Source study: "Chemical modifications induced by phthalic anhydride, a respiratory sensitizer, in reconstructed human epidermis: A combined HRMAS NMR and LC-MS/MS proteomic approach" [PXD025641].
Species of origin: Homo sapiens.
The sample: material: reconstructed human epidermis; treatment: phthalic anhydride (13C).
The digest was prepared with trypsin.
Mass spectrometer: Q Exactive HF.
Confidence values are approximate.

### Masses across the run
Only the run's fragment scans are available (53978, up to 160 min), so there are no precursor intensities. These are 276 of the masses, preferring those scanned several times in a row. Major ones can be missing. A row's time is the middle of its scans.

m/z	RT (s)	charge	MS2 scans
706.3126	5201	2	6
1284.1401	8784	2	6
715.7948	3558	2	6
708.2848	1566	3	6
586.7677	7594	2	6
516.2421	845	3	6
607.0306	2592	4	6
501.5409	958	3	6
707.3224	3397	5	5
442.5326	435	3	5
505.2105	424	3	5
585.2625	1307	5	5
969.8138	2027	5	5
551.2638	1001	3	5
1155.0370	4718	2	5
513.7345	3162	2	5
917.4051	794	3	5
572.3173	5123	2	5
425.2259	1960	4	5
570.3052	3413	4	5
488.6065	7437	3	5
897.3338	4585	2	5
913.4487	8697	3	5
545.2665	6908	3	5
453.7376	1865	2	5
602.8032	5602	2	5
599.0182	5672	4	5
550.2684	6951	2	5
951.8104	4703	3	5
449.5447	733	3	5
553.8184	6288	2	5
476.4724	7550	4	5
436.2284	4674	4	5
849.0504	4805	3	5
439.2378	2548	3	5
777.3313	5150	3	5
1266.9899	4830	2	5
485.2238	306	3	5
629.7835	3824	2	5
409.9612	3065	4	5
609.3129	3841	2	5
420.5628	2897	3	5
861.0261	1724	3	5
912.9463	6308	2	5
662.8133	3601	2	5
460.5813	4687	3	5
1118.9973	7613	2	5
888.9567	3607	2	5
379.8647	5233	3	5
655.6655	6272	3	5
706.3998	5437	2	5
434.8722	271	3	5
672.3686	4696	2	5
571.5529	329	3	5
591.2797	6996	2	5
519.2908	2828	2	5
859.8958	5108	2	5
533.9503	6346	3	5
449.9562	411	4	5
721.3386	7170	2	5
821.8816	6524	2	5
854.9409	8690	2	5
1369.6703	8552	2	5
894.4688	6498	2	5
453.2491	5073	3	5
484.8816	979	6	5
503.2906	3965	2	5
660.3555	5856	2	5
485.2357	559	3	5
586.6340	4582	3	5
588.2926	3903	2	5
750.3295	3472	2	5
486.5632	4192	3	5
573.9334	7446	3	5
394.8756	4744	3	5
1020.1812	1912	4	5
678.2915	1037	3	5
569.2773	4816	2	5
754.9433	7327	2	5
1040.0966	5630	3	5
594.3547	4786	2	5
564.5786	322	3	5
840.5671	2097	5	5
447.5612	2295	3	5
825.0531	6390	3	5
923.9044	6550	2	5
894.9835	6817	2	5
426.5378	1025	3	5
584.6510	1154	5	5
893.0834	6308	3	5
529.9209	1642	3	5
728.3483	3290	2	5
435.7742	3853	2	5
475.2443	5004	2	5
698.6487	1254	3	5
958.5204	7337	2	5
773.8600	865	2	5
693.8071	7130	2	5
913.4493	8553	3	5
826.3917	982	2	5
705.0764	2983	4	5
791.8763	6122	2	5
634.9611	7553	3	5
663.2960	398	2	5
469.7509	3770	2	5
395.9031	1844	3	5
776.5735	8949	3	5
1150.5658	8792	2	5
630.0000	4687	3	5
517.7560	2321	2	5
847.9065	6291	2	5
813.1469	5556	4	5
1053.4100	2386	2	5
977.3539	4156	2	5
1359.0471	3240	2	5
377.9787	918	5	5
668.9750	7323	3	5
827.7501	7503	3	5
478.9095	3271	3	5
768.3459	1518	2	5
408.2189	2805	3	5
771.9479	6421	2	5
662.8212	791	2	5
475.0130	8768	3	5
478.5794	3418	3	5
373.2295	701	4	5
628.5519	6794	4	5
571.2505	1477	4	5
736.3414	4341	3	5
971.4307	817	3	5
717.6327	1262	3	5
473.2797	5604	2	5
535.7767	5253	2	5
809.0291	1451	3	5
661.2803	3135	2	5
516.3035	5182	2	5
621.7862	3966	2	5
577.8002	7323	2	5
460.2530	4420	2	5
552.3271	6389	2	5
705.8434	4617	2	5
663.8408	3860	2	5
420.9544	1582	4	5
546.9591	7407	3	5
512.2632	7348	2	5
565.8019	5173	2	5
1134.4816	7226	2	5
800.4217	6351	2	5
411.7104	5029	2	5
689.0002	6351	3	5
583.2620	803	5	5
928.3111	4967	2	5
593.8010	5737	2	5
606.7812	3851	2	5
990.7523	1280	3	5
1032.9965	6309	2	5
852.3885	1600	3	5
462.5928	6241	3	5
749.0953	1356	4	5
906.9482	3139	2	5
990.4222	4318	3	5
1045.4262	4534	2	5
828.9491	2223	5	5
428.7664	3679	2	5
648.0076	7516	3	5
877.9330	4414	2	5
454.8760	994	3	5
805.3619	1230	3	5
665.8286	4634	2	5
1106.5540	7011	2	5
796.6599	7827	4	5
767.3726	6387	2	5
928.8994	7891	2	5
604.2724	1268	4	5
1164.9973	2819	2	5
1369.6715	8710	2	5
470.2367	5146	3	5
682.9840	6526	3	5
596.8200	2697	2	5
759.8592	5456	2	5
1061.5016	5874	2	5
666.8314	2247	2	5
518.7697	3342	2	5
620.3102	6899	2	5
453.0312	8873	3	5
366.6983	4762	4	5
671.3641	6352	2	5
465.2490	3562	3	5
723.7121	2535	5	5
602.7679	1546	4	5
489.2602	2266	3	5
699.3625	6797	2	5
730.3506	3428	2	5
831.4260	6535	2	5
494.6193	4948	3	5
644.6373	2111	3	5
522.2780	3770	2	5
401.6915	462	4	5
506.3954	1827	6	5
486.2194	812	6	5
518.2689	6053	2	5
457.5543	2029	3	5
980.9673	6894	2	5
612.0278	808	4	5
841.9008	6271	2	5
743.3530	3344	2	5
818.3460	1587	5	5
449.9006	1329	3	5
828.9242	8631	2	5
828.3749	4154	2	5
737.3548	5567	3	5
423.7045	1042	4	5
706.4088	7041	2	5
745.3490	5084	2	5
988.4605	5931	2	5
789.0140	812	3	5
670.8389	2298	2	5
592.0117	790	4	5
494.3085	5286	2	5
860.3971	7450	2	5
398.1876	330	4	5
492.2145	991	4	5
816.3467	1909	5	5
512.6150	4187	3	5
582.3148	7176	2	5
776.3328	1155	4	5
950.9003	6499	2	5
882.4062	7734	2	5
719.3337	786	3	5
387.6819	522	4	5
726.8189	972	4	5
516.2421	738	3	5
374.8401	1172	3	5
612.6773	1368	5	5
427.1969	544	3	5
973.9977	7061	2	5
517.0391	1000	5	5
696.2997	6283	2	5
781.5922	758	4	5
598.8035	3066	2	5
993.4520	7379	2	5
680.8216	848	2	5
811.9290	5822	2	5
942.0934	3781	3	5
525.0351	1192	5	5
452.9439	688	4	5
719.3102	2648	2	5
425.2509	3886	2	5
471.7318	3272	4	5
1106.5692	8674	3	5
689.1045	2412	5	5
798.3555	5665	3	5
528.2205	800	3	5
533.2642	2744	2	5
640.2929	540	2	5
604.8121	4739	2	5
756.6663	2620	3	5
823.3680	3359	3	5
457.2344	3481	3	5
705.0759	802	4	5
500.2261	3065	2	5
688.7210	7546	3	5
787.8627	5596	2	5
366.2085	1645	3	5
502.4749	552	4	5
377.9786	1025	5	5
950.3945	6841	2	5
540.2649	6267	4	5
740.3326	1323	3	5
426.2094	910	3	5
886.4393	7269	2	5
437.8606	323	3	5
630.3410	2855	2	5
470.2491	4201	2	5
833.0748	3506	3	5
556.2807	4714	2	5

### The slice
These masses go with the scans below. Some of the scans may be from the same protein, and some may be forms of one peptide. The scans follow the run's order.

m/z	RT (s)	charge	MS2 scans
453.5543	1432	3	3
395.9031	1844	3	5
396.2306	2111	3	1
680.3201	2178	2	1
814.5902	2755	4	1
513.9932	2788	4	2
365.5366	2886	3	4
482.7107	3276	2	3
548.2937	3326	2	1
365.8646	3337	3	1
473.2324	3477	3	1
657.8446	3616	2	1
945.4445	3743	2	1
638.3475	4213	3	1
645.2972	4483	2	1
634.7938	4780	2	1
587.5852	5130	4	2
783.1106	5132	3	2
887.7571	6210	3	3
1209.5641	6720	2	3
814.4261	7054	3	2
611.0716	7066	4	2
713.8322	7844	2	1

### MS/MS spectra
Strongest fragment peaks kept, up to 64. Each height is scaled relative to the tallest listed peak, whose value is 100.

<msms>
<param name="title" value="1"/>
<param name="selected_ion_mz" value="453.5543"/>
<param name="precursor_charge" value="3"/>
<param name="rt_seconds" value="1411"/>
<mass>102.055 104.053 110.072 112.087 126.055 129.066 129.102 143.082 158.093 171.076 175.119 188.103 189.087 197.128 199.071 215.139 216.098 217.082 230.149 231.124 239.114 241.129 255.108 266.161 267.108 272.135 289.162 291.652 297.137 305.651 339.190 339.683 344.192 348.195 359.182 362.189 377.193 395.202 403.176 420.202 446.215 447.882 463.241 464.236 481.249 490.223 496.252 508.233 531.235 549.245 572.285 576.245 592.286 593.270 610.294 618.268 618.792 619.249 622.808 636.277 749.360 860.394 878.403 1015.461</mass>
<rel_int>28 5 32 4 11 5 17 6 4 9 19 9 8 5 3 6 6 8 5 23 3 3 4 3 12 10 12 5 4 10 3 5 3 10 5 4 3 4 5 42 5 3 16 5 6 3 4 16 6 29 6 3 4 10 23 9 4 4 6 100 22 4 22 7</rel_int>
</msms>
Ion assignments: 175.119 = y1 | 289.162 = y2 | 420.202 = y3 | 549.245 = y4 | 636.277 = y5 | 749.360 = y6 | 878.403 = y7 | 1015.461 = y8 | 508.233 = y8^2 | 572.285 = y9^2 | 622.808 = y10^2 | 216.098 = b2 | 344.192 = b3 | 481.249 = b4 | 241.129 = b4^2 | 610.294 = b5 | 305.651 = b5^2 | 362.189 = b6^2 | 158.093 = y1-NH3 | 272.135 = y2-NH3 | 403.176 = y3-NH3 | 531.235 = y4-H2O | 618.268 = y5-H2O | 619.249 = y5-NH3 | 860.394 = y7-H2O | 199.071 = b2-NH3 | 463.241 = b4-H2O | 592.286 = b5-H2O | 593.270 = b5-NH3 | 297.137 = b5-NH3^2 | 188.103 = a2 | 447.882 = precursor-NH3^3 | 189.087 = int(SE-CO) | 217.082 = int(SE) | 230.149 = int(TK) | 239.114 = int(HE-CO) | 266.161 = int(KH) | 267.108 = int(HE) | 377.193 = int(KHE-H2O) | 395.202 = int(KHE) | 496.252 = int(TKHE) | 102.055 = imm(E) | 104.053 = imm(M) | 110.072 = imm(H) | 112.087 = imm(R-NH3)
Proposed peptide: NTKHEISEMNR
Estimated confidence: 99%
Source protein: Keratin, type II cytoskeletal 5 (KRT5, P13647) (or a close relative)

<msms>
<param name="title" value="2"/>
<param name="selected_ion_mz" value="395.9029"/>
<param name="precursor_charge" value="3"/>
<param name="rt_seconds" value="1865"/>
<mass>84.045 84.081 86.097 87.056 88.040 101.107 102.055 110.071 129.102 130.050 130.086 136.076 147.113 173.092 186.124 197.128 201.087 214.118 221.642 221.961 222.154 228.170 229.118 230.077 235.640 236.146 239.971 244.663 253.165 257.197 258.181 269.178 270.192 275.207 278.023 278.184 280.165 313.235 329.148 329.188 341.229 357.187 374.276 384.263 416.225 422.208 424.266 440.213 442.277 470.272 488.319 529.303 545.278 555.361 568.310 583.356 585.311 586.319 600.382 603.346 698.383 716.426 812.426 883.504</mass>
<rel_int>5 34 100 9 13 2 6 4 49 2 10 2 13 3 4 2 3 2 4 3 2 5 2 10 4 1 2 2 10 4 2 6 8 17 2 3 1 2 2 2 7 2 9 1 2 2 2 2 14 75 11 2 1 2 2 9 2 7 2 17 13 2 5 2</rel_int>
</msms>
Ion assignments: 147.113 = y1 | 275.207 = y2 | 374.276 = y3 | 488.319 = y4 | 244.663 = y4^2 | 603.346 = y5 | 716.426 = y6 | 270.192 = b2 | 341.229 = b3 | 470.272 = b4 | 235.640 = b4^2 | 583.356 = b5 | 698.383 = b6 | 812.426 = b7 | 129.102 = y1-H2O | 130.086 = y1-NH3 | 257.197 = y2-H2O | 258.181 = y2-NH3 | 586.319 = y5-NH3 | 253.165 = b2-NH3 | 313.235 = a3 | 442.277 = a4 | 555.361 = a5 | 173.092 = int(AE-CO) | 186.124 = int(NV-CO) | 201.087 = int(AE) | 214.118 = int(NV) | 228.170 = int(VK) | 229.118 = int(ID) | 230.077 = int(DN) | 329.148 = int(DNV) | 357.187 = int(RAE) | 84.045 = imm(E-H2O) | 84.081 = imm(K-NH3) | 86.097 = imm(L/I) | 87.056 = imm(N) | 88.040 = imm(D) | 101.107 = imm(K) | 102.055 = imm(E)
Proposed peptide: LRAEIDNVKK
Estimated confidence: 99%
Source protein: Keratin, type II cytoskeletal 5 (KRT5, P13647) (or a close relative)

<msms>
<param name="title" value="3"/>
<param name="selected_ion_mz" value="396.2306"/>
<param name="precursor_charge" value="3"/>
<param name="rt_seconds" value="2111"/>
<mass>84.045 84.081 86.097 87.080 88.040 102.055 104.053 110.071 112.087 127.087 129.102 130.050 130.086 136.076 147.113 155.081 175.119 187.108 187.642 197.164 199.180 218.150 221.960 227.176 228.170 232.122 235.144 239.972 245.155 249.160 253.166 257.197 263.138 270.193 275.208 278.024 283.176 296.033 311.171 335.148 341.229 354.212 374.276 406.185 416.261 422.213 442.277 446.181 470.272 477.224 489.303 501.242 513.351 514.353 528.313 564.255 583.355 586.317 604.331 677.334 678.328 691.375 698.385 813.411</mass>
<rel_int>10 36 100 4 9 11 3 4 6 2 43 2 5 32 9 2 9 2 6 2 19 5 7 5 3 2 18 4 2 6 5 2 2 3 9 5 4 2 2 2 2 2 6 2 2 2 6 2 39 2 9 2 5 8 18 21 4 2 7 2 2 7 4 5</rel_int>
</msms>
Compared with scan 2, this peptide measures about 0.98 Da heavier. Shared peaks include scan 2's b2, b3, b4, b5, b6, y1, y2 and y3. Moved by the same mass, divided by the ion's charge: scan 2's b7 to 813.411, y4 to 489.303, y4^2 to 245.155, y5 to 604.331.
Ion assignments: 147.113 = y1 | 275.208 = y2 | 374.276 = y3 | 187.642 = y3^2 | 489.303 = y4 | 245.155 = y4^2 | 604.331 = y5 | 270.193 = b2 | 341.229 = b3 | 470.272 = b4 | 583.355 = b5 | 698.385 = b6 | 813.411 = b7 | 129.102 = y1-H2O | 130.086 = y1-NH3 | 257.197 = y2-H2O | 586.317 = y5-H2O | 253.166 = b2-NH3 | 127.087 = b2-NH3^2 | 283.176 = b5-H2O^2 | 442.277 = a4 | 84.045 = imm(E-H2O) | 84.081 = imm(K-NH3) | 86.097 = imm(L/I) | 88.040 = imm(D) | 102.055 = imm(E) | 112.087 = imm(R-NH3)
Proposed peptide: LRAEIDN[Deamidated]VKK
Estimated confidence: 99%
Source protein: Keratin, type II cytoskeletal 5 (KRT5, P13647) (or a close relative)

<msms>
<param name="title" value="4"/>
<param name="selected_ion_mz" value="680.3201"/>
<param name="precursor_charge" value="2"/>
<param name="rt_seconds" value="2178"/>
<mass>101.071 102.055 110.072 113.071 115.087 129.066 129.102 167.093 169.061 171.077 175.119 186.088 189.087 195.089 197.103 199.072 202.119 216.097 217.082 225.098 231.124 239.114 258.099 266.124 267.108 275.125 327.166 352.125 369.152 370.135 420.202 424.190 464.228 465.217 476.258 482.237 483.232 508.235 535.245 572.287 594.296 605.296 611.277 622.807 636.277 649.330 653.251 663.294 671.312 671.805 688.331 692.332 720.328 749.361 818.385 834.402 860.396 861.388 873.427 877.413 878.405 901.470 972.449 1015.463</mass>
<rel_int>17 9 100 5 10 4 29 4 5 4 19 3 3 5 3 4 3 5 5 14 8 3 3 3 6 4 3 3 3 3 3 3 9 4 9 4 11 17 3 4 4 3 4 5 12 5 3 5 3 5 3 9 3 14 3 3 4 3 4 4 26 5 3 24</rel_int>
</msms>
Relative to scan 1, this peptide measures about 0.98 Da heavier. Shared peaks include that scan's y3, y5, y6, y7, y8, y8^2, y9^2 and y10^2. Shifted by that mass: that scan's b2 to 217.082, b4 to 482.237, b5 to 611.277.
Ion assignments: 175.119 = y1 | 420.202 = y3 | 636.277 = y5 | 749.361 = y6 | 878.405 = y7 | 1015.463 = y8 | 508.235 = y8^2 | 572.287 = y9^2 | 622.807 = y10^2 | 217.082 = b2 | 482.237 = b4 | 611.277 = b5 | 860.396 = y7-H2O | 199.072 = b2-H2O | 327.166 = b3-H2O | 464.228 = b4-H2O | 189.087 = a2 | 671.312 = precursor-H2O^2 | 671.805 = precursor-NH3^2 | 239.114 = int(HE-CO) | 267.108 = int(HE) | 102.055 = imm(E) | 110.072 = imm(H)
Proposed peptide: N[Deamidated]TKHEISEMNR
Estimated confidence: 99%
Source protein: Keratin, type II cytoskeletal 5 (KRT5, P13647) (or a close relative)

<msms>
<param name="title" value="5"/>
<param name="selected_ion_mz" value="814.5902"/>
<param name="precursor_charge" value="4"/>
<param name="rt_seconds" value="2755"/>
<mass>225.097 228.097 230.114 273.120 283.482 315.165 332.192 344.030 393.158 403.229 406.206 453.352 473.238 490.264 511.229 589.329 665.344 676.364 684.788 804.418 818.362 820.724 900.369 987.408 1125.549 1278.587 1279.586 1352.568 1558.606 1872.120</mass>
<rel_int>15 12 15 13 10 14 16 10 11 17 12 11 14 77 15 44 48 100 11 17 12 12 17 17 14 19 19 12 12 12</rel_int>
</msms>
Ion assignments: none
Proposed peptide: unidentified

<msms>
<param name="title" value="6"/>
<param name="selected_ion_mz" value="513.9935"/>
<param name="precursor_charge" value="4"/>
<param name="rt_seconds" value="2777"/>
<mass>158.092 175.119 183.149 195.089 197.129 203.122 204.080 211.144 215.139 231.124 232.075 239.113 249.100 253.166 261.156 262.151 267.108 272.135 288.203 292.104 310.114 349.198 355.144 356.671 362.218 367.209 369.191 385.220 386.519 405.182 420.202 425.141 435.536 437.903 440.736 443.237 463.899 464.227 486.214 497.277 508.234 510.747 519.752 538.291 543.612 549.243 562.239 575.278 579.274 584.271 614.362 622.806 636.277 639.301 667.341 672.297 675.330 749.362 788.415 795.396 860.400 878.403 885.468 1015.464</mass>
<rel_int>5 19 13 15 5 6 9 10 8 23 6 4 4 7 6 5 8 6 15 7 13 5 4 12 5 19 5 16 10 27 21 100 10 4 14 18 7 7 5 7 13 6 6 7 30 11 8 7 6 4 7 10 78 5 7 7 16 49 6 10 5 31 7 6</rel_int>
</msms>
Compared with scan 4, this peptide measures about 693.32 Da heavier. Shared peaks include scan 4's y1, y3, y5, y6, y7, y8, y8^2 and y10^2.
Ion assignments: 175.119 = y1 | 420.202 = y3 | 549.243 = y4 | 636.277 = y5 | 749.362 = y6 | 878.403 = y7 | 1015.464 = y8 | 508.234 = y8^2 | 622.806 = y10^2 | 543.612 = y13^3 | 639.301 = y16^3 | 195.089 = b2 | 310.114 = b3 | 425.141 = b4 | 405.182 = b7^2 | 519.752 = b9^2 | 435.536 = b11^3 | 158.092 = y1-NH3 | 272.135 = y2-NH3 | 860.400 = y7-H2O | 292.104 = b3-H2O | 510.747 = b9-H2O^2 | 579.274 = b10-H2O^2 | 239.113 = int(HE-CO) | 249.100 = int(HE-H2O) | 267.108 = int(HE) | 349.198 = int(TKH-H2O) | 367.209 = int(TKH) | 385.220 = int(DLR)
Proposed peptide: HGDDLRN[Deamidated]TKHEISEMNR
Estimated confidence: 65%
Competing matches: HGDDLR[Deamidated]NTKHEISEMNR (prob. 30%)
The doubt is over which residue is modified.
Source protein: Keratin, type II cytoskeletal 5 (KRT5, P13647) (or a close relative)

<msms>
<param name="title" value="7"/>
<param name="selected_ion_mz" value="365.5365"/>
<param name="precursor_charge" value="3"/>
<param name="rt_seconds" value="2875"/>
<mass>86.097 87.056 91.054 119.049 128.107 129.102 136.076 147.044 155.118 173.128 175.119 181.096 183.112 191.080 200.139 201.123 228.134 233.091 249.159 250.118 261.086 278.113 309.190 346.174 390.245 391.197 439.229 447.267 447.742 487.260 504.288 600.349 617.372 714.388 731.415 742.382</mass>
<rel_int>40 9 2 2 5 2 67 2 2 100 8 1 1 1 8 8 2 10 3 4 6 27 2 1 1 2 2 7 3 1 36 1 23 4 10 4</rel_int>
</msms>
Ion assignments: 175.119 = y1 | 390.245 = y3 | 447.267 = y4 | 504.288 = y5 | 617.372 = y6 | 309.190 = y6^2 | 731.415 = y7 | 447.742 = y8^2 | 201.123 = b2 | 487.260 = y5-NH3 | 600.349 = y6-NH3 | 714.388 = y7-NH3 | 439.229 = y8-NH3^2 | 183.112 = b2-H2O | 346.174 = b3-H2O | 173.128 = a2 | 200.139 = int(NL-CO) | 228.134 = int(NL) | 250.118 = int(YN-CO) | 278.113 = int(YN) | 391.197 = int(LYN) | 86.097 = imm(L/I) | 87.056 = imm(N) | 136.076 = imm(Y)
Proposed peptide: SLYNLGGSKR
Estimated confidence: 99%
Source protein: Keratin, type II cytoskeletal 5 (KRT5, P13647) (or a close relative)

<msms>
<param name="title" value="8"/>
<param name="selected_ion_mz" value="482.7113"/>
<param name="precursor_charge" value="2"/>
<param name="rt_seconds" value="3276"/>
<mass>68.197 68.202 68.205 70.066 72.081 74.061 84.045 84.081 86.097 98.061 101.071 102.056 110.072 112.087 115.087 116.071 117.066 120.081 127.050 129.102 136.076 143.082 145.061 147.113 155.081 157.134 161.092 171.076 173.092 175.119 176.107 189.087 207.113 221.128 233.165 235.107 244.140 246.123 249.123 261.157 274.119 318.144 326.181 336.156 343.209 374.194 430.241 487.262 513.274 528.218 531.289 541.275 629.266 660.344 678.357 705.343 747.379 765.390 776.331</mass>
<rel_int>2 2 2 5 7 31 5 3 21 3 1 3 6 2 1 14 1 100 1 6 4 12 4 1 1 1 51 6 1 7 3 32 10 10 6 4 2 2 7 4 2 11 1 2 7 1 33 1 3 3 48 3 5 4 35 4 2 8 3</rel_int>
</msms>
Ion assignments: 175.119 = y1 | 528.218 = y4 | 629.266 = y5 | 776.331 = y6 | 189.087 = b2 | 336.156 = b3 | 244.140 = y2-H3PO4 | 343.209 = y3-H3PO4 | 430.241 = y4-H3PO4 | 531.289 = y5-H3PO4 | 678.357 = y6-H3PO4 | 765.390 = y7-H3PO4 | 171.076 = b2-H2O | 318.144 = b3-H2O | 74.061 = a1 | 161.092 = a2 | 207.113 = int(SF-CO) | 221.128 = int(FT-CO) | 235.107 = int(SF) | 249.123 = int(FT) | 72.081 = imm(V) | 112.087 = imm(R-NH3) | 120.081 = imm(F)
Proposed peptide: TSFTSVS[Phospho]R
Estimated confidence: 95%
Source protein: Keratin, type II cytoskeletal 5 (KRT5, P13647) (or a close relative)

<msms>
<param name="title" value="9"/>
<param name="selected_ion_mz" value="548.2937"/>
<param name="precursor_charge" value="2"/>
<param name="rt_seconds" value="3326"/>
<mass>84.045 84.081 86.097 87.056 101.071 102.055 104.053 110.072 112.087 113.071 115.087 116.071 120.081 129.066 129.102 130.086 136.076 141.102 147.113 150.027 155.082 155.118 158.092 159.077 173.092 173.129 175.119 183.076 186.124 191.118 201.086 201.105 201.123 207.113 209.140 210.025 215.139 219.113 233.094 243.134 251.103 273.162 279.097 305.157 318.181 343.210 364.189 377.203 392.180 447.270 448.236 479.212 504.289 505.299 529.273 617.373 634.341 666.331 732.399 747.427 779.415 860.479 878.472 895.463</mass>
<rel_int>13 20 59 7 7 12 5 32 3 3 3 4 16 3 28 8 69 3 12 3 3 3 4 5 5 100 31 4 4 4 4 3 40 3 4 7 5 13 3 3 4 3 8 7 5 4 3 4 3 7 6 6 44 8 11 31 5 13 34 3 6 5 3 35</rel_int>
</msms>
Relative to scan 7, the neutral mass is about 0.99 Da heavier. The peaks in common include scan 7's b2, y1, y4, y5 and y6. Moved by the same mass, divided by the ion's charge: scan 7's y7 to 732.399, y8^2 to 448.236.
Ion assignments: 175.119 = y1 | 447.270 = y4 | 504.289 = y5 | 617.373 = y6 | 732.399 = y7 | 895.463 = y8 | 448.236 = y8^2 | 201.123 = b2 | 364.189 = b3 | 479.212 = b4 | 158.092 = y1-NH3 | 173.129 = a2 | 251.103 = int(YN[Deamidated]-CO) | 279.097 = int(YN[Deamidated]) | 392.180 = int(LYN[Deamidated]) | 84.081 = imm(K-NH3) | 86.097 = imm(L/I) | 112.087 = imm(R-NH3) | 136.076 = imm(Y)
Proposed peptide: SLYN[Deamidated]LGGSKR
Estimated confidence: 99%
Source protein: Keratin, type II cytoskeletal 5 (KRT5, P13647) (or a close relative)

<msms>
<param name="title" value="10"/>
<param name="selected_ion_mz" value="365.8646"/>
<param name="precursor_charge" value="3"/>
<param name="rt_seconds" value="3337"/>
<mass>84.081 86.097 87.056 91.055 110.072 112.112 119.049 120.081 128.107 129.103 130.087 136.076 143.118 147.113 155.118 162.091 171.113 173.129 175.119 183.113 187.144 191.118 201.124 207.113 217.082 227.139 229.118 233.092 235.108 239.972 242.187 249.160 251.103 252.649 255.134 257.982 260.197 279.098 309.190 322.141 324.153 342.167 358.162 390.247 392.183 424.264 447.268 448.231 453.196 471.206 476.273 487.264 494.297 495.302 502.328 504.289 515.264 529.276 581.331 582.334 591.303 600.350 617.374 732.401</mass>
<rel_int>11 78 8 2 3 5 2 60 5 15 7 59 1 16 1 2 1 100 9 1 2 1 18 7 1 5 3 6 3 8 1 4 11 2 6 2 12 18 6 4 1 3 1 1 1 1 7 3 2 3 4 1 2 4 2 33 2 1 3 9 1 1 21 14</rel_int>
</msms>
Same neutral mass as scan 9, at another charge and at about the same time. Shared peaks include scan 9's b2, y1, y4, y5, y6, y7 and y8^2.
Ion assignments: 175.119 = y1 | 390.247 = y3 | 447.268 = y4 | 504.289 = y5 | 252.649 = y5^2 | 617.374 = y6 | 309.190 = y6^2 | 732.401 = y7 | 448.231 = y8^2 | 201.124 = b2 | 487.264 = y5-NH3 | 600.350 = y6-NH3 | 183.113 = b2-H2O | 173.129 = a2 | 143.118 = int(LG-CO) | 171.113 = int(LG) | 229.118 = int(N[Deamidated]L) | 251.103 = int(YN[Deamidated]-CO) | 279.098 = int(YN[Deamidated]) | 392.183 = int(LYN[Deamidated]) | 84.081 = imm(K-NH3) | 86.097 = imm(L/I) | 136.076 = imm(Y)
Proposed peptide: SLYN[Deamidated]LGGSKR
Estimated confidence: 99%
Source protein: Keratin, type II cytoskeletal 5 (KRT5, P13647) (or a close relative)

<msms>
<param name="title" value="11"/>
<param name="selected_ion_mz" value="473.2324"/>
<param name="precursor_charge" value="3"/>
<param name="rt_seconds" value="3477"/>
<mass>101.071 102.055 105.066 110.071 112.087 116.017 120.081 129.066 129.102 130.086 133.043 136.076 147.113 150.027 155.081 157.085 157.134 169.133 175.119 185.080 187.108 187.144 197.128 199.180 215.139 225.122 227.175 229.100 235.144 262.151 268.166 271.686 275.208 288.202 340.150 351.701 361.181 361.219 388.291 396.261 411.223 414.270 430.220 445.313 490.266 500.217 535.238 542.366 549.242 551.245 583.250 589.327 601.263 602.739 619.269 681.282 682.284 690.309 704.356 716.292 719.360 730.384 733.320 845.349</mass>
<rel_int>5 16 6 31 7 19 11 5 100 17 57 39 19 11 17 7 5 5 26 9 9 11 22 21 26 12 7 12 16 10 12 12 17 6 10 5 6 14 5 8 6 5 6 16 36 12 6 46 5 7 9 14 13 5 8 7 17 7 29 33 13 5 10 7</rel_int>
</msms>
Ion assignments: 147.113 = y1 | 275.208 = y2 | 388.291 = y3 | 445.313 = y4 | 542.366 = y5 | 271.686 = y5^2 | 351.701 = y6^2 | 500.217 = b4 | 601.263 = b5 | 716.292 = b6 | 129.102 = y1-H2O | 130.086 = y1-NH3 | 583.250 = b5-H2O | 116.017 = a1 | 229.100 = a2 | 268.166 = int(PGI) | 396.261 = int(PGIK) | 133.043 = imm(C(cam))
Proposed peptide: C[Pyro-carbamidomethyl]LKDTDC[Carbamidomethyl]PGIKK
Estimated confidence: 70%
Competing matches: something unlisted (prob. 30%)
Source protein: Elafin (PI3, P19957), if the peptide is right

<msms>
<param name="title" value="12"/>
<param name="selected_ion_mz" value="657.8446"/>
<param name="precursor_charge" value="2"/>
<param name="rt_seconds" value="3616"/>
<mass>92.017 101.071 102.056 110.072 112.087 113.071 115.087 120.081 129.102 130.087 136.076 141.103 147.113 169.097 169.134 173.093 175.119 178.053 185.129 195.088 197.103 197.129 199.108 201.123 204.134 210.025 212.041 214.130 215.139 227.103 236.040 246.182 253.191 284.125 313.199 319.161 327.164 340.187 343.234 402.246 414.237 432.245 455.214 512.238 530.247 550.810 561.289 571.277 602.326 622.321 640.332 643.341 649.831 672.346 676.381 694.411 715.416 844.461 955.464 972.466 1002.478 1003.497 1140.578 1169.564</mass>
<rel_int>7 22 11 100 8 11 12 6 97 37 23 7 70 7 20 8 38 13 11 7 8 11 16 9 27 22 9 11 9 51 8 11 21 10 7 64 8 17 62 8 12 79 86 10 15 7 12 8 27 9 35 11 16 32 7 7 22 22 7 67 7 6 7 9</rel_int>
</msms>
Ion assignments: 147.113 = y1 | 246.182 = y2 | 343.234 = y3 | 643.341 = y6 | 214.130 = b2 | 313.199 = b3 | 672.346 = b6 | 129.102 = y1-H2O | 130.087 = y1-NH3 | 197.103 = b2-NH3 | 101.071 = imm(Q) | 112.087 = imm(R-NH3) | 120.081 = imm(F)
Proposed peptide: GRVPFN[Deamidated]GQDPVK
Estimated confidence: 95%
Source protein: Elafin (PI3, P19957)

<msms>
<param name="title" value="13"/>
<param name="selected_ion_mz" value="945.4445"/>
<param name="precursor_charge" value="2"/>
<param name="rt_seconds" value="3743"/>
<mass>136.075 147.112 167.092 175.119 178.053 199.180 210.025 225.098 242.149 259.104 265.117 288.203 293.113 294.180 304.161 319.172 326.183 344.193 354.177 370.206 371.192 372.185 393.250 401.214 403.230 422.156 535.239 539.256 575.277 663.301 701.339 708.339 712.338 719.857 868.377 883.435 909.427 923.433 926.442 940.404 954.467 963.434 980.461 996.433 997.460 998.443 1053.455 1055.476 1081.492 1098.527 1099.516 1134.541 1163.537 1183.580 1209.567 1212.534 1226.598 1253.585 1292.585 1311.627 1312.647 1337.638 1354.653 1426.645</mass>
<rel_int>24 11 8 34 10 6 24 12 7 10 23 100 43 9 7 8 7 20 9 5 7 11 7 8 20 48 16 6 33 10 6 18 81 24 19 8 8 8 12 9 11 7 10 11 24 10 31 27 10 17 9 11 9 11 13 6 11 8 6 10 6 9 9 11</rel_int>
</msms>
Ion assignments: 175.119 = y1 | 288.203 = y2 | 403.230 = y3 | 575.277 = y5 | 712.338 = y6 | 1226.598 = y11 | 1354.653 = y12 | 293.113 = b2 | 422.156 = b3 | 535.239 = b4 | 663.301 = b5 | 1209.567 = y11-NH3 | 265.117 = a2 | 242.149 = int(LQ) | 371.192 = int(ELQ) | 136.075 = imm(Y)
Proposed peptide: YEELQQ[Deamidated]TAGRHGDDLR with an M+1 precursor
Estimated confidence: 90%
Source protein: Keratin, type II cytoskeletal 5 (KRT5, P13647) (or a close relative)

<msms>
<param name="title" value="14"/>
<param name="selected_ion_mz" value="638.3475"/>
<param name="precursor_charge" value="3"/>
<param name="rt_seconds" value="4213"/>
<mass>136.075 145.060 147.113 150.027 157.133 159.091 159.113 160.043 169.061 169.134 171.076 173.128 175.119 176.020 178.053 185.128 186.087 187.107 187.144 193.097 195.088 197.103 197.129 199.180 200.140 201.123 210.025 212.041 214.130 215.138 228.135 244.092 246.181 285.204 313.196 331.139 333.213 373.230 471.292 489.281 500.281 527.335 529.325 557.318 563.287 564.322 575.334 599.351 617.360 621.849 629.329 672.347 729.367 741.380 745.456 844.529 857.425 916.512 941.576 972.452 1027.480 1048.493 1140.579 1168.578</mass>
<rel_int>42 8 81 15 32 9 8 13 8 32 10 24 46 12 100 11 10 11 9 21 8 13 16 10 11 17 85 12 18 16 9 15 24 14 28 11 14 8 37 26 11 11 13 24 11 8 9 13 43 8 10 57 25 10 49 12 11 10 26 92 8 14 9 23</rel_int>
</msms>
Compared with scan 12, the neutral mass is about 598.35 Da heavier. Shared peaks include scan 12's b2, b3, b6, y1 and y2. Shifted by that mass: that scan's y3 to 941.576 (y9 here).
Ion assignments: 147.113 = y1 | 246.181 = y2 | 333.213 = y3 | 617.360 = y6 | 745.456 = y7 | 373.230 = y7^2 | 844.529 = y8 | 941.576 = y9 | 471.292 = y9^2 | 214.130 = b2 | 313.196 = b3 | 557.318 = b5 | 672.347 = b6 | 729.367 = b7 | 857.425 = b8 | 972.452 = b9 | 1168.578 = b11 | 741.380 = b14^2 | 599.351 = y6-H2O | 197.103 = b2-NH3 | 285.204 = a3 | 529.325 = a5 | 1140.579 = a11 | 159.113 = int(VS-CO) | 169.134 = int(VP-CO) | 186.087 = int(GQ) | 187.107 = int(VS) | 197.129 = int(VP) | 200.140 = int(QV-CO) | 228.135 = int(QV) | 244.092 = int(QD)
Proposed peptide: GRVPFN[Deamidated]GQDPVKGQVSVK
Estimated confidence: 99%
Source protein: Elafin (PI3, P19957)

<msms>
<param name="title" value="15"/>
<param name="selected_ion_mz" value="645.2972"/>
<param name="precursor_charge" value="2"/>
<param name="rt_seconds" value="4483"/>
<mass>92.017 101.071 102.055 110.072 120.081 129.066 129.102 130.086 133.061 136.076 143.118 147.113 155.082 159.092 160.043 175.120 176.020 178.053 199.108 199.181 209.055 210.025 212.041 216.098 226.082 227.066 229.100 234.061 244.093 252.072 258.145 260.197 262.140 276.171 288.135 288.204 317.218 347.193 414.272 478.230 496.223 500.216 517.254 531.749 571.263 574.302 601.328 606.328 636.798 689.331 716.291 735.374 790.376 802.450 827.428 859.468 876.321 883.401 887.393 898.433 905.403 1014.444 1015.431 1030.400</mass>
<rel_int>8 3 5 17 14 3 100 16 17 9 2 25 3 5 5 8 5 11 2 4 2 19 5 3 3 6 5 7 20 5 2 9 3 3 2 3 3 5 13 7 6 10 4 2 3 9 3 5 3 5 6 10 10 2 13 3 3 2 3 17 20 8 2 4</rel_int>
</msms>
Ion assignments: 147.113 = y1 | 260.197 = y2 | 317.218 = y3 | 414.272 = y4 | 574.302 = y5 | 689.331 = y6 | 790.376 = y7 | 905.403 = y8 | 517.254 = y9^2 | 500.216 = b4 | 716.291 = b6 | 876.321 = b7 | 1030.400 = b9 | 129.102 = y1-H2O | 130.086 = y1-NH3 | 887.393 = y8-H2O | 229.100 = a2
Proposed peptide: C[Pyro-carbamidomethyl]LKDTDC[Carbamidomethyl]PGIK
Estimated confidence: 75%
Competing matches: something unlisted (prob. 25%)
Source protein: Elafin (PI3, P19957), if the peptide is right

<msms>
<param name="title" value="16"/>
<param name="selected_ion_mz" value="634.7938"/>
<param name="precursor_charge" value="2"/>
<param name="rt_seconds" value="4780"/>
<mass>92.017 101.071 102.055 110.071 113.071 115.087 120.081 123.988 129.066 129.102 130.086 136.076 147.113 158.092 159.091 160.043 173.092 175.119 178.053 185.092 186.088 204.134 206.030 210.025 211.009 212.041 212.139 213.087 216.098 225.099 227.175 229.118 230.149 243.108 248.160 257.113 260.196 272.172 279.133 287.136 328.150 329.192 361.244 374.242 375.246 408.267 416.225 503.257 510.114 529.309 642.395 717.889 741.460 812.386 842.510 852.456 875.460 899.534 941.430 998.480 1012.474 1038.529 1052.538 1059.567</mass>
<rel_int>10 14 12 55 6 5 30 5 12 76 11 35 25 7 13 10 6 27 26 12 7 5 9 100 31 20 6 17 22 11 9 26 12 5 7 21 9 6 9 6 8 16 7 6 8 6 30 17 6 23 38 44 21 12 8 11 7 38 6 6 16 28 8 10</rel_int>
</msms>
Ion assignments: 147.113 = y1 | 248.160 = y2 | 812.386 = y6 | 941.430 = y7 | 1012.474 = y8 | 257.113 = b2 | 328.150 = b3 | 129.102 = y1-H2O | 130.086 = y1-NH3 | 230.149 = y2-H2O | 229.118 = a2 | 101.071 = imm(Q) | 102.055 = imm(E) | 136.076 = imm(Y) | 159.091 = imm(W)
Proposed peptide: [Delta:H(2)C(2)]-TEAESWYQTK
Estimated confidence: 65%
Competing matches: something unlisted (prob. 35%)
Source protein: Keratin, type II cytoskeletal 5 (KRT5, P13647) (or a close relative), if the peptide is right

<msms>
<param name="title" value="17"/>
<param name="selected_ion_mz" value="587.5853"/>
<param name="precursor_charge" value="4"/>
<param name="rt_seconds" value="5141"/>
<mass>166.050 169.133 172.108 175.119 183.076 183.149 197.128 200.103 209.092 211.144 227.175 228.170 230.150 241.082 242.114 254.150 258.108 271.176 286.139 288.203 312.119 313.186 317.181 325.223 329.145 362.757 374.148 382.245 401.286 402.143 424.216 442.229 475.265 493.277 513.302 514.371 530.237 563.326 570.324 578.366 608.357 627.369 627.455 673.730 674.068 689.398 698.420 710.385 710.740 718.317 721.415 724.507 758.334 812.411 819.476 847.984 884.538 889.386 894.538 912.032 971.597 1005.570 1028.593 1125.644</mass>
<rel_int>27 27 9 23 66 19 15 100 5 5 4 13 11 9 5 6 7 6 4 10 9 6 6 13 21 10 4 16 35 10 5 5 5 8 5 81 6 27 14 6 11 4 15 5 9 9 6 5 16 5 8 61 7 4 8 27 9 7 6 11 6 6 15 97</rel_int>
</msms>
Ion assignments: 175.119 = y1 | 288.203 = y2 | 401.286 = y3 | 514.371 = y4 | 627.455 = y5 | 724.507 = y6 | 362.757 = y6^2 | 884.538 = y7 | 1028.593 = y9 | 1125.644 = y10 | 563.326 = y10^2 | 627.369 = y11^2 | 721.415 = y13^2 | 819.476 = y15^2 | 847.984 = y16^2 | 912.032 = y17^2 | 608.357 = y17^3 | 673.730 = y19^3 | 200.103 = b2 | 329.145 = b3 | 710.385 = b7 | 812.411 = b16^2 | 271.176 = y2-NH3 | 183.076 = b2-NH3 | 312.119 = b3-NH3 | 172.108 = a2 | 169.133 = int(PV-CO) | 183.149 = int(PI-CO) | 197.128 = int(PV) | 211.144 = int(PI) | 227.175 = int(II) | 228.170 = int(VK) | 230.150 = int(TK) | 242.114 = int(PGS) | 254.150 = int(GPV) | 258.108 = int(QE) | 317.181 = int(STK) | 325.223 = int(PVK) | 382.245 = int(PVKG) | 402.143 = int(PGSC[Carbamidomethyl]) | 513.302 = int(PVSTK) | 578.366 = int(PVKGPV) | 674.068 = y19^3 M+1
Proposed peptide: AQEPVKGPVSTKPGSC[Carbamidomethyl]PIILIR
Estimated confidence: 99%
Source protein: Elafin (PI3, P19957)

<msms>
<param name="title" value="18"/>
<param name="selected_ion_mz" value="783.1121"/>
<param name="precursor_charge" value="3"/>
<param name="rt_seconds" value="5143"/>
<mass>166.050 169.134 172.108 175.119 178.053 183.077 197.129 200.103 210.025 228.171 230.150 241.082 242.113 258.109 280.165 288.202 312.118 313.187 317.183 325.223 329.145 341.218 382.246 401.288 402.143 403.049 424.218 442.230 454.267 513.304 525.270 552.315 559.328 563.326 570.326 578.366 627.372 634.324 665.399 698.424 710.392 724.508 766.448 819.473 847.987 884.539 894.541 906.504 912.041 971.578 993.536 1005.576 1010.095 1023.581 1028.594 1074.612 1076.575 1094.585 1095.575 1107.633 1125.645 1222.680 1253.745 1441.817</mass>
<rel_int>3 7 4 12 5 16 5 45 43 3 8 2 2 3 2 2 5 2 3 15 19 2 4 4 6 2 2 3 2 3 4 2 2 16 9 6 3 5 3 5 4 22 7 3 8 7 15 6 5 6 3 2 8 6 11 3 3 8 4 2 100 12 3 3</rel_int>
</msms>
The same neutral mass as scan 17, in a different charge state and at about the same time. Shared peaks include that scan's y7, y9, y10, y10^2, y11^2, y15^2, y16^2 and y17^2.
Ion assignments: 175.119 = y1 | 288.202 = y2 | 401.288 = y3 | 724.508 = y6 | 884.539 = y7 | 971.578 = y8 | 1028.594 = y9 | 1125.645 = y10 | 563.326 = y10^2 | 1253.745 = y11 | 627.372 = y11^2 | 1441.817 = y13 | 819.473 = y15^2 | 847.987 = y16^2 | 912.041 = y17^2 | 1010.095 = y19^2 | 1074.612 = y20^2 | 200.103 = b2 | 329.145 = b3 | 525.270 = b5 | 906.504 = b9 | 993.536 = b10 | 1094.585 = b11 | 1222.680 = b12 | 1107.633 = y10-H2O | 183.077 = b2-NH3 | 312.118 = b3-NH3 | 1076.575 = b11-H2O | 172.108 = a2 | 169.134 = int(PV-CO) | 197.129 = int(PV) | 228.171 = int(VK) | 230.150 = int(TK) | 242.113 = int(PGS) | 258.109 = int(QE) | 317.183 = int(STK) | 325.223 = int(PVK) | 382.246 = int(PVKG) | 402.143 = int(PGSC[Carbamidomethyl]) | 454.267 = int(EPVK) | 513.304 = int(PVSTK) | 578.366 = int(PVKGPV)
Proposed peptide: AQEPVKGPVSTKPGSC[Carbamidomethyl]PIILIR
Estimated confidence: 99%
Source protein: Elafin (PI3, P19957)

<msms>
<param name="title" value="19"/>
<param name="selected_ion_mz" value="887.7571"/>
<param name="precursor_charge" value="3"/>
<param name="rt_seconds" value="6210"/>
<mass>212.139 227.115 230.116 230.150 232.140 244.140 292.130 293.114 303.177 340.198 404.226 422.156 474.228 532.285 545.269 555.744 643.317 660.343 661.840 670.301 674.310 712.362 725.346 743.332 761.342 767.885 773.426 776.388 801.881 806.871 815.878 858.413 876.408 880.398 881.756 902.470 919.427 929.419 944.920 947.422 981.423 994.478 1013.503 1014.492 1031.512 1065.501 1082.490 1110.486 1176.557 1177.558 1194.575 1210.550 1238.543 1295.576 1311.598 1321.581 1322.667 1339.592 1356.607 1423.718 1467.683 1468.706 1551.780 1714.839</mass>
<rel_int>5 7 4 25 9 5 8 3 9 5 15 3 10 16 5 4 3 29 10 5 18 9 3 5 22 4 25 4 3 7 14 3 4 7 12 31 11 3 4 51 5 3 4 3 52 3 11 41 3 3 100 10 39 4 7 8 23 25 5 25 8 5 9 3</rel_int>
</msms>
Ion assignments: 232.140 = y2 | 303.177 = y3 | 404.226 = y4 | 532.285 = y5 | 660.343 = y6 | 773.426 = y7 | 902.470 = y8 | 1031.512 = y9 | 1194.575 = y10 | 1322.667 = y11 | 661.840 = y11^2 | 1423.718 = y12 | 712.362 = y12^2 | 1551.780 = y13 | 776.388 = y13^2 | 1714.839 = y14 | 994.478 = y16^2 | 244.140 = b2 | 474.228 = b4 | 545.269 = b5 | 674.310 = b6 | 761.342 = b7 | 947.422 = b8 | 1110.486 = b9 | 555.744 = b9^2 | 1238.543 = b10 | 1339.592 = b11 | 670.301 = b11^2 | 1467.683 = b12 | 815.878 = b13^2 | 880.398 = b14^2 | 944.920 = b15^2 | 1065.501 = b17^2 | 643.317 = y6-NH3 | 1013.503 = y9-H2O | 1014.492 = y9-NH3 | 1176.557 = y10-H2O | 1177.558 = y10-NH3 | 767.885 = y13-NH3^2 | 227.115 = b2-NH3 | 743.332 = b7-H2O | 929.419 = b8-H2O | 1321.581 = b11-H2O | 725.346 = b12-H2O^2 | 806.871 = b13-H2O^2 | 919.427 = a8 | 1082.490 = a9 | 1210.550 = a10 | 1311.598 = a11 | 881.756 = precursor-H2O^3 | 212.139 = int(TK-H2O) | 230.116 = int(QT) | 230.150 = int(TK) | 292.130 = int(YQ) | 293.114 = int(YE) | 422.156 = int(YEE)
Proposed peptide: SRTEAESWYQTKYEELQQTAGR
Estimated confidence: 99%
Source protein: Keratin, type II cytoskeletal 5 (KRT5, P13647) (or a close relative)

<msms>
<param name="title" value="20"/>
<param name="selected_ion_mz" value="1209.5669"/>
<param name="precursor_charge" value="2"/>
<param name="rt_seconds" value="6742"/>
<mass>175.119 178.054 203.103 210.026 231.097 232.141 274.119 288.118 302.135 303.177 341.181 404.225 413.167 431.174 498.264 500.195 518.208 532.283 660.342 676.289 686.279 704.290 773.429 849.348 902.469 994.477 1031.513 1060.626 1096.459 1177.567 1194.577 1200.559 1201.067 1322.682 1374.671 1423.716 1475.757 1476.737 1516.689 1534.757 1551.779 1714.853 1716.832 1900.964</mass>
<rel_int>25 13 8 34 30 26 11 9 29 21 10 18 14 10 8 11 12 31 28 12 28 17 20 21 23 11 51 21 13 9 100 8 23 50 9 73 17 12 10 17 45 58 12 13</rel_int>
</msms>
Against scan 19, this peptide measures about 243.13 Da lighter. The peaks in common include scan 19's y8, y9, y10, y11, y12, y13, y14 and y16^2. Moved by the same mass: that scan's b4 to 231.097 (b2 here), b5 to 302.135 (b3 here), b6 to 431.174 (b4 here), b7 to 518.208 (b5 here), b8 to 704.290 (b6 here).
Ion assignments: 175.119 = y1 | 232.141 = y2 | 303.177 = y3 | 404.225 = y4 | 532.283 = y5 | 660.342 = y6 | 773.429 = y7 | 902.469 = y8 | 1031.513 = y9 | 1194.577 = y10 | 1322.682 = y11 | 1423.716 = y12 | 1551.779 = y13 | 1714.853 = y14 | 994.477 = y16^2 | 231.097 = b2 | 302.135 = b3 | 431.174 = b4 | 518.208 = b5 | 704.290 = b6 | 1096.459 = b9 | 1534.757 = y13-NH3 | 413.167 = b4-H2O | 500.195 = b5-H2O | 686.279 = b6-H2O | 849.348 = b7-H2O | 203.103 = a2 | 1200.559 = precursor-H2O^2 | 274.119 = int(SW) | 288.118 = int(AES) | 1201.067 = precursor-H2O^2 M+1
Proposed peptide: TEAESWYQTKYEELQQTAGR
Estimated confidence: 99%
Source protein: Keratin, type II cytoskeletal 5 (KRT5, P13647) (or a close relative)

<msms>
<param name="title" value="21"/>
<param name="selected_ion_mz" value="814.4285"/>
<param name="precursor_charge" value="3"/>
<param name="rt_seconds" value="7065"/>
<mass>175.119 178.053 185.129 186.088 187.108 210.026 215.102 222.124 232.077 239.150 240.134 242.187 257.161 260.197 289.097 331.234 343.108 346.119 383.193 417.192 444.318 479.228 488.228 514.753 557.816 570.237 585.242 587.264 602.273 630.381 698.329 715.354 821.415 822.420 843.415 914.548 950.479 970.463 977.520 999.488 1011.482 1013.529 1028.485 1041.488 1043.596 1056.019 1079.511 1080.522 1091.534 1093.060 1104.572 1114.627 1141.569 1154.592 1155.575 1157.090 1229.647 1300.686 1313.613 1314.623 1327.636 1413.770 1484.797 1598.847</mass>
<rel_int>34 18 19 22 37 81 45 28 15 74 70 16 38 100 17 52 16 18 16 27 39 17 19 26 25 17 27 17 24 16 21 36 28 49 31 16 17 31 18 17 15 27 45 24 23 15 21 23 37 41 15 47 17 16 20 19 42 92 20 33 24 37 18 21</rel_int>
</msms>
Ion assignments: 260.197 = y2 | 331.234 = y3 | 444.318 = y4 | 630.381 = y6 | 914.548 = y8 | 1043.596 = y9 | 1114.627 = y10 | 557.816 = y10^2 | 1229.647 = y11 | 1300.686 = y12 | 1413.770 = y13 | 1484.797 = y14 | 1598.847 = y15 | 977.520 = y18^2 | 1093.060 = y20^2 | 1157.090 = y21^2 | 257.161 = b2 | 417.192 = b3 | 488.228 = b4 | 602.273 = b5 | 715.354 = b6 | 843.415 = b7 | 479.228 = b8^2 | 1028.485 = b9 | 514.753 = b9^2 | 1141.569 = b10 | 1327.636 = b12 | 999.488 = b18^2 | 1056.019 = b19^2 | 1091.534 = b20^2 | 242.187 = y2-H2O | 239.150 = b2-H2O | 240.134 = b2-NH3 | 585.242 = b5-NH3 | 698.329 = b6-NH3 | 1011.482 = b9-NH3 | 185.129 = int(AI) | 186.088 = int(AN) | 232.077 = int(C[Carbamidomethyl]A) | 289.097 = int(QC[Carbamidomethyl]) | 346.119 = int(C[Carbamidomethyl]AN)
Proposed peptide: KQC[Carbamidomethyl]ANLQNAIADAEQRGELALK
Estimated confidence: 90%
Source protein: Keratin, type II cytoskeletal 5 (KRT5, P13647) (or a close relative)

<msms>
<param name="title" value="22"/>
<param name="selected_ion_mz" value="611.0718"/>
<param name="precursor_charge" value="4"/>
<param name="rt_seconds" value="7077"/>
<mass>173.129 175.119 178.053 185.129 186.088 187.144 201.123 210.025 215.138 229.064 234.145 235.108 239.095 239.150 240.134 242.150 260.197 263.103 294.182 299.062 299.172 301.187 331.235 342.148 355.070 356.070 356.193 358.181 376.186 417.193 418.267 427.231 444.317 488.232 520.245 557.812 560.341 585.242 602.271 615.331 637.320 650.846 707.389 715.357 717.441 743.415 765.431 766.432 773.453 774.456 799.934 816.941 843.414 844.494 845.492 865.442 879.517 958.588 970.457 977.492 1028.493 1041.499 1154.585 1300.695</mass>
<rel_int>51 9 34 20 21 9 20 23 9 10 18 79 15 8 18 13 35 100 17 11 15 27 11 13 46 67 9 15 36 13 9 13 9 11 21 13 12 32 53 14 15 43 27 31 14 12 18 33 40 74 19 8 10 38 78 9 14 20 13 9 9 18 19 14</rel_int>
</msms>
The same neutral mass as scan 21, at another charge and at about the same time. Shared peaks include that scan's b6, b7, b9, y2, y3, y4, y10^2 and y12.
Ion assignments: 260.197 = y2 | 331.235 = y3 | 444.317 = y4 | 557.812 = y10^2 | 615.331 = y11^2 | 1300.695 = y12 | 650.846 = y12^2 | 707.389 = y13^2 | 799.934 = y15^2 | 417.193 = b3 | 488.232 = b4 | 602.271 = b5 | 715.357 = b6 | 358.181 = b6^2 | 843.414 = b7 | 1028.493 = b9 | 239.150 = b2-H2O | 240.134 = b2-NH3 | 585.242 = b5-NH3 | 299.172 = int(ANL) | 356.193 = int(NLQ) | 427.231 = int(ANLQ)
Proposed peptide: KQC[Carbamidomethyl]ANLQNAIADAEQRGELALK
Estimated confidence: 99%
Source protein: Keratin, type II cytoskeletal 5 (KRT5, P13647) (or a close relative)
Further peaks fit a co-eluting peptide: DFLAGGVAAAISK, 2+, precursor 610.34. Ions: 234.145 = y2 | 263.103 = b2 | 376.186 = b3 | 418.267 = y4 | 560.341 = y6 | 773.453 = y9 | 844.494 = y10

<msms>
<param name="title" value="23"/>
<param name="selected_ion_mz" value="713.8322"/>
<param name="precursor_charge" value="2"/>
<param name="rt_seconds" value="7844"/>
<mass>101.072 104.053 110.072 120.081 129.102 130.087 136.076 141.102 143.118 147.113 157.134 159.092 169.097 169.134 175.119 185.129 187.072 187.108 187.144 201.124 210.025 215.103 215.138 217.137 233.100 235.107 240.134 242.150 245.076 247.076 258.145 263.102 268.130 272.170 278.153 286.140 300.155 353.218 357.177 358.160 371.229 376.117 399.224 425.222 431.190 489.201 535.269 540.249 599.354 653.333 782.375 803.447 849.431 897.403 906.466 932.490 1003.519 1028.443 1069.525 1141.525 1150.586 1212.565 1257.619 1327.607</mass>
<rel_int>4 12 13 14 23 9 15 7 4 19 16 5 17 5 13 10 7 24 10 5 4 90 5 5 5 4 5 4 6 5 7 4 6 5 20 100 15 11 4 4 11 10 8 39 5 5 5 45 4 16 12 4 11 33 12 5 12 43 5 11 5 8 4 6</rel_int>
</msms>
Ion assignments: 147.113 = y1 | 278.153 = y2 | 425.222 = y3 | 540.249 = y4 | 653.333 = y5 | 782.375 = y6 | 897.403 = y7 | 1028.443 = y8 | 1141.525 = y9 | 1212.565 = y10 | 215.103 = b2 | 286.140 = b3 | 399.224 = b4 | 129.102 = y1-H2O | 130.087 = y1-NH3 | 268.130 = b3-H2O | 187.108 = a2 | 258.145 = a3 | 371.229 = a4 | 157.134 = int(AL-CO) | 185.129 = int(AL) | 187.072 = int(DA) | 235.107 = int(N[Deamidated]F-CO) | 245.076 = int(DE) | 247.076 = int(MD) | 263.102 = int(N[Deamidated]F) | 300.155 = int(DAL) | 358.160 = int(DEI) | 376.117 = int(MDE) | 489.201 = int(LMDE) | 104.053 = imm(M) | 120.081 = imm(F)
Proposed peptide: VDALMDEIN[Deamidated]FMK
Estimated confidence: 99%
Source protein: Keratin, type II cytoskeletal 5 (KRT5, P13647) (or a close relative)

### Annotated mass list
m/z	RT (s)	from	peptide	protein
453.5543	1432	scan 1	NTKHEISEMNR	KRT5 (or a close relative)
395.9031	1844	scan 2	LRAEIDNVKK	KRT5 (or a close relative)
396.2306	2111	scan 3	LRAEIDN[Deamidated]VKK	KRT5 (or a close relative)
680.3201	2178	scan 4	N[Deamidated]TKHEISEMNR	KRT5 (or a close relative)
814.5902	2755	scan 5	unknown	-
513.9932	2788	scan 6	HGDDLRN[Deamidated]TKHEISEMNR (site uncertain)	KRT5 (or a close relative)
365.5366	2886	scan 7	SLYNLGGSKR	KRT5 (or a close relative)
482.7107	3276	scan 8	TSFTSVS[Phospho]R	KRT5 (or a close relative)
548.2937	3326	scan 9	SLYN[Deamidated]LGGSKR	KRT5 (or a close relative)
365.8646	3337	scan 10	SLYN[Deamidated]LGGSKR	KRT5 (or a close relative)
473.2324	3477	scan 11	C[Pyro-carbamidomethyl]LKDTDC[Carbamidomethyl]PGIKK (uncertain)	PI3, if the peptide is right
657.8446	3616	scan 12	GRVPFN[Deamidated]GQDPVK	PI3
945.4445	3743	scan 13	YEELQQ[Deamidated]TAGRHGDDLR with an M+1 precursor	KRT5 (or a close relative)
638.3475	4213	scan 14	GRVPFN[Deamidated]GQDPVKGQVSVK	PI3
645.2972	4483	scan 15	C[Pyro-carbamidomethyl]LKDTDC[Carbamidomethyl]PGIK (uncertain)	PI3, if the peptide is right
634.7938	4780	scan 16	[Delta:H(2)C(2)]-TEAESWYQTK (uncertain)	KRT5 (or a close relative), if the peptide is right
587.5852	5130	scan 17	AQEPVKGPVSTKPGSC[Carbamidomethyl]PIILIR	PI3
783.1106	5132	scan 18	AQEPVKGPVSTKPGSC[Carbamidomethyl]PIILIR	PI3
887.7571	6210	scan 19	SRTEAESWYQTKYEELQQTAGR	KRT5 (or a close relative)
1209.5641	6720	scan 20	TEAESWYQTKYEELQQTAGR	KRT5 (or a close relative)
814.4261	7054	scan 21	KQC[Carbamidomethyl]ANLQNAIADAEQRGELALK	KRT5 (or a close relative)
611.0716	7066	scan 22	KQC[Carbamidomethyl]ANLQNAIADAEQRGELALK	KRT5 (or a close relative)
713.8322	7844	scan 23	VDALMDEIN[Deamidated]FMK	KRT5 (or a close relative)

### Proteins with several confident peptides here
- Scans 1, 2, 3, 4, 6, 7, 8, 9, 10, 13, 19, 20, 21, 22 and 23: 10 peptides of Keratin, type II cytoskeletal 5 (KRT5, P13647). These scans cover residues 30-37, 64-73, 293-304, 353-391 and 396-426 of its 590 residues. Scan 16 may belong here too.
- Scans 12, 14, 17 and 18: 3 peptides of Elafin (PI3, P19957). These scans cover residues 37-54 and 61-82 of its 117 residues. Scans 11 and 15 may belong here too.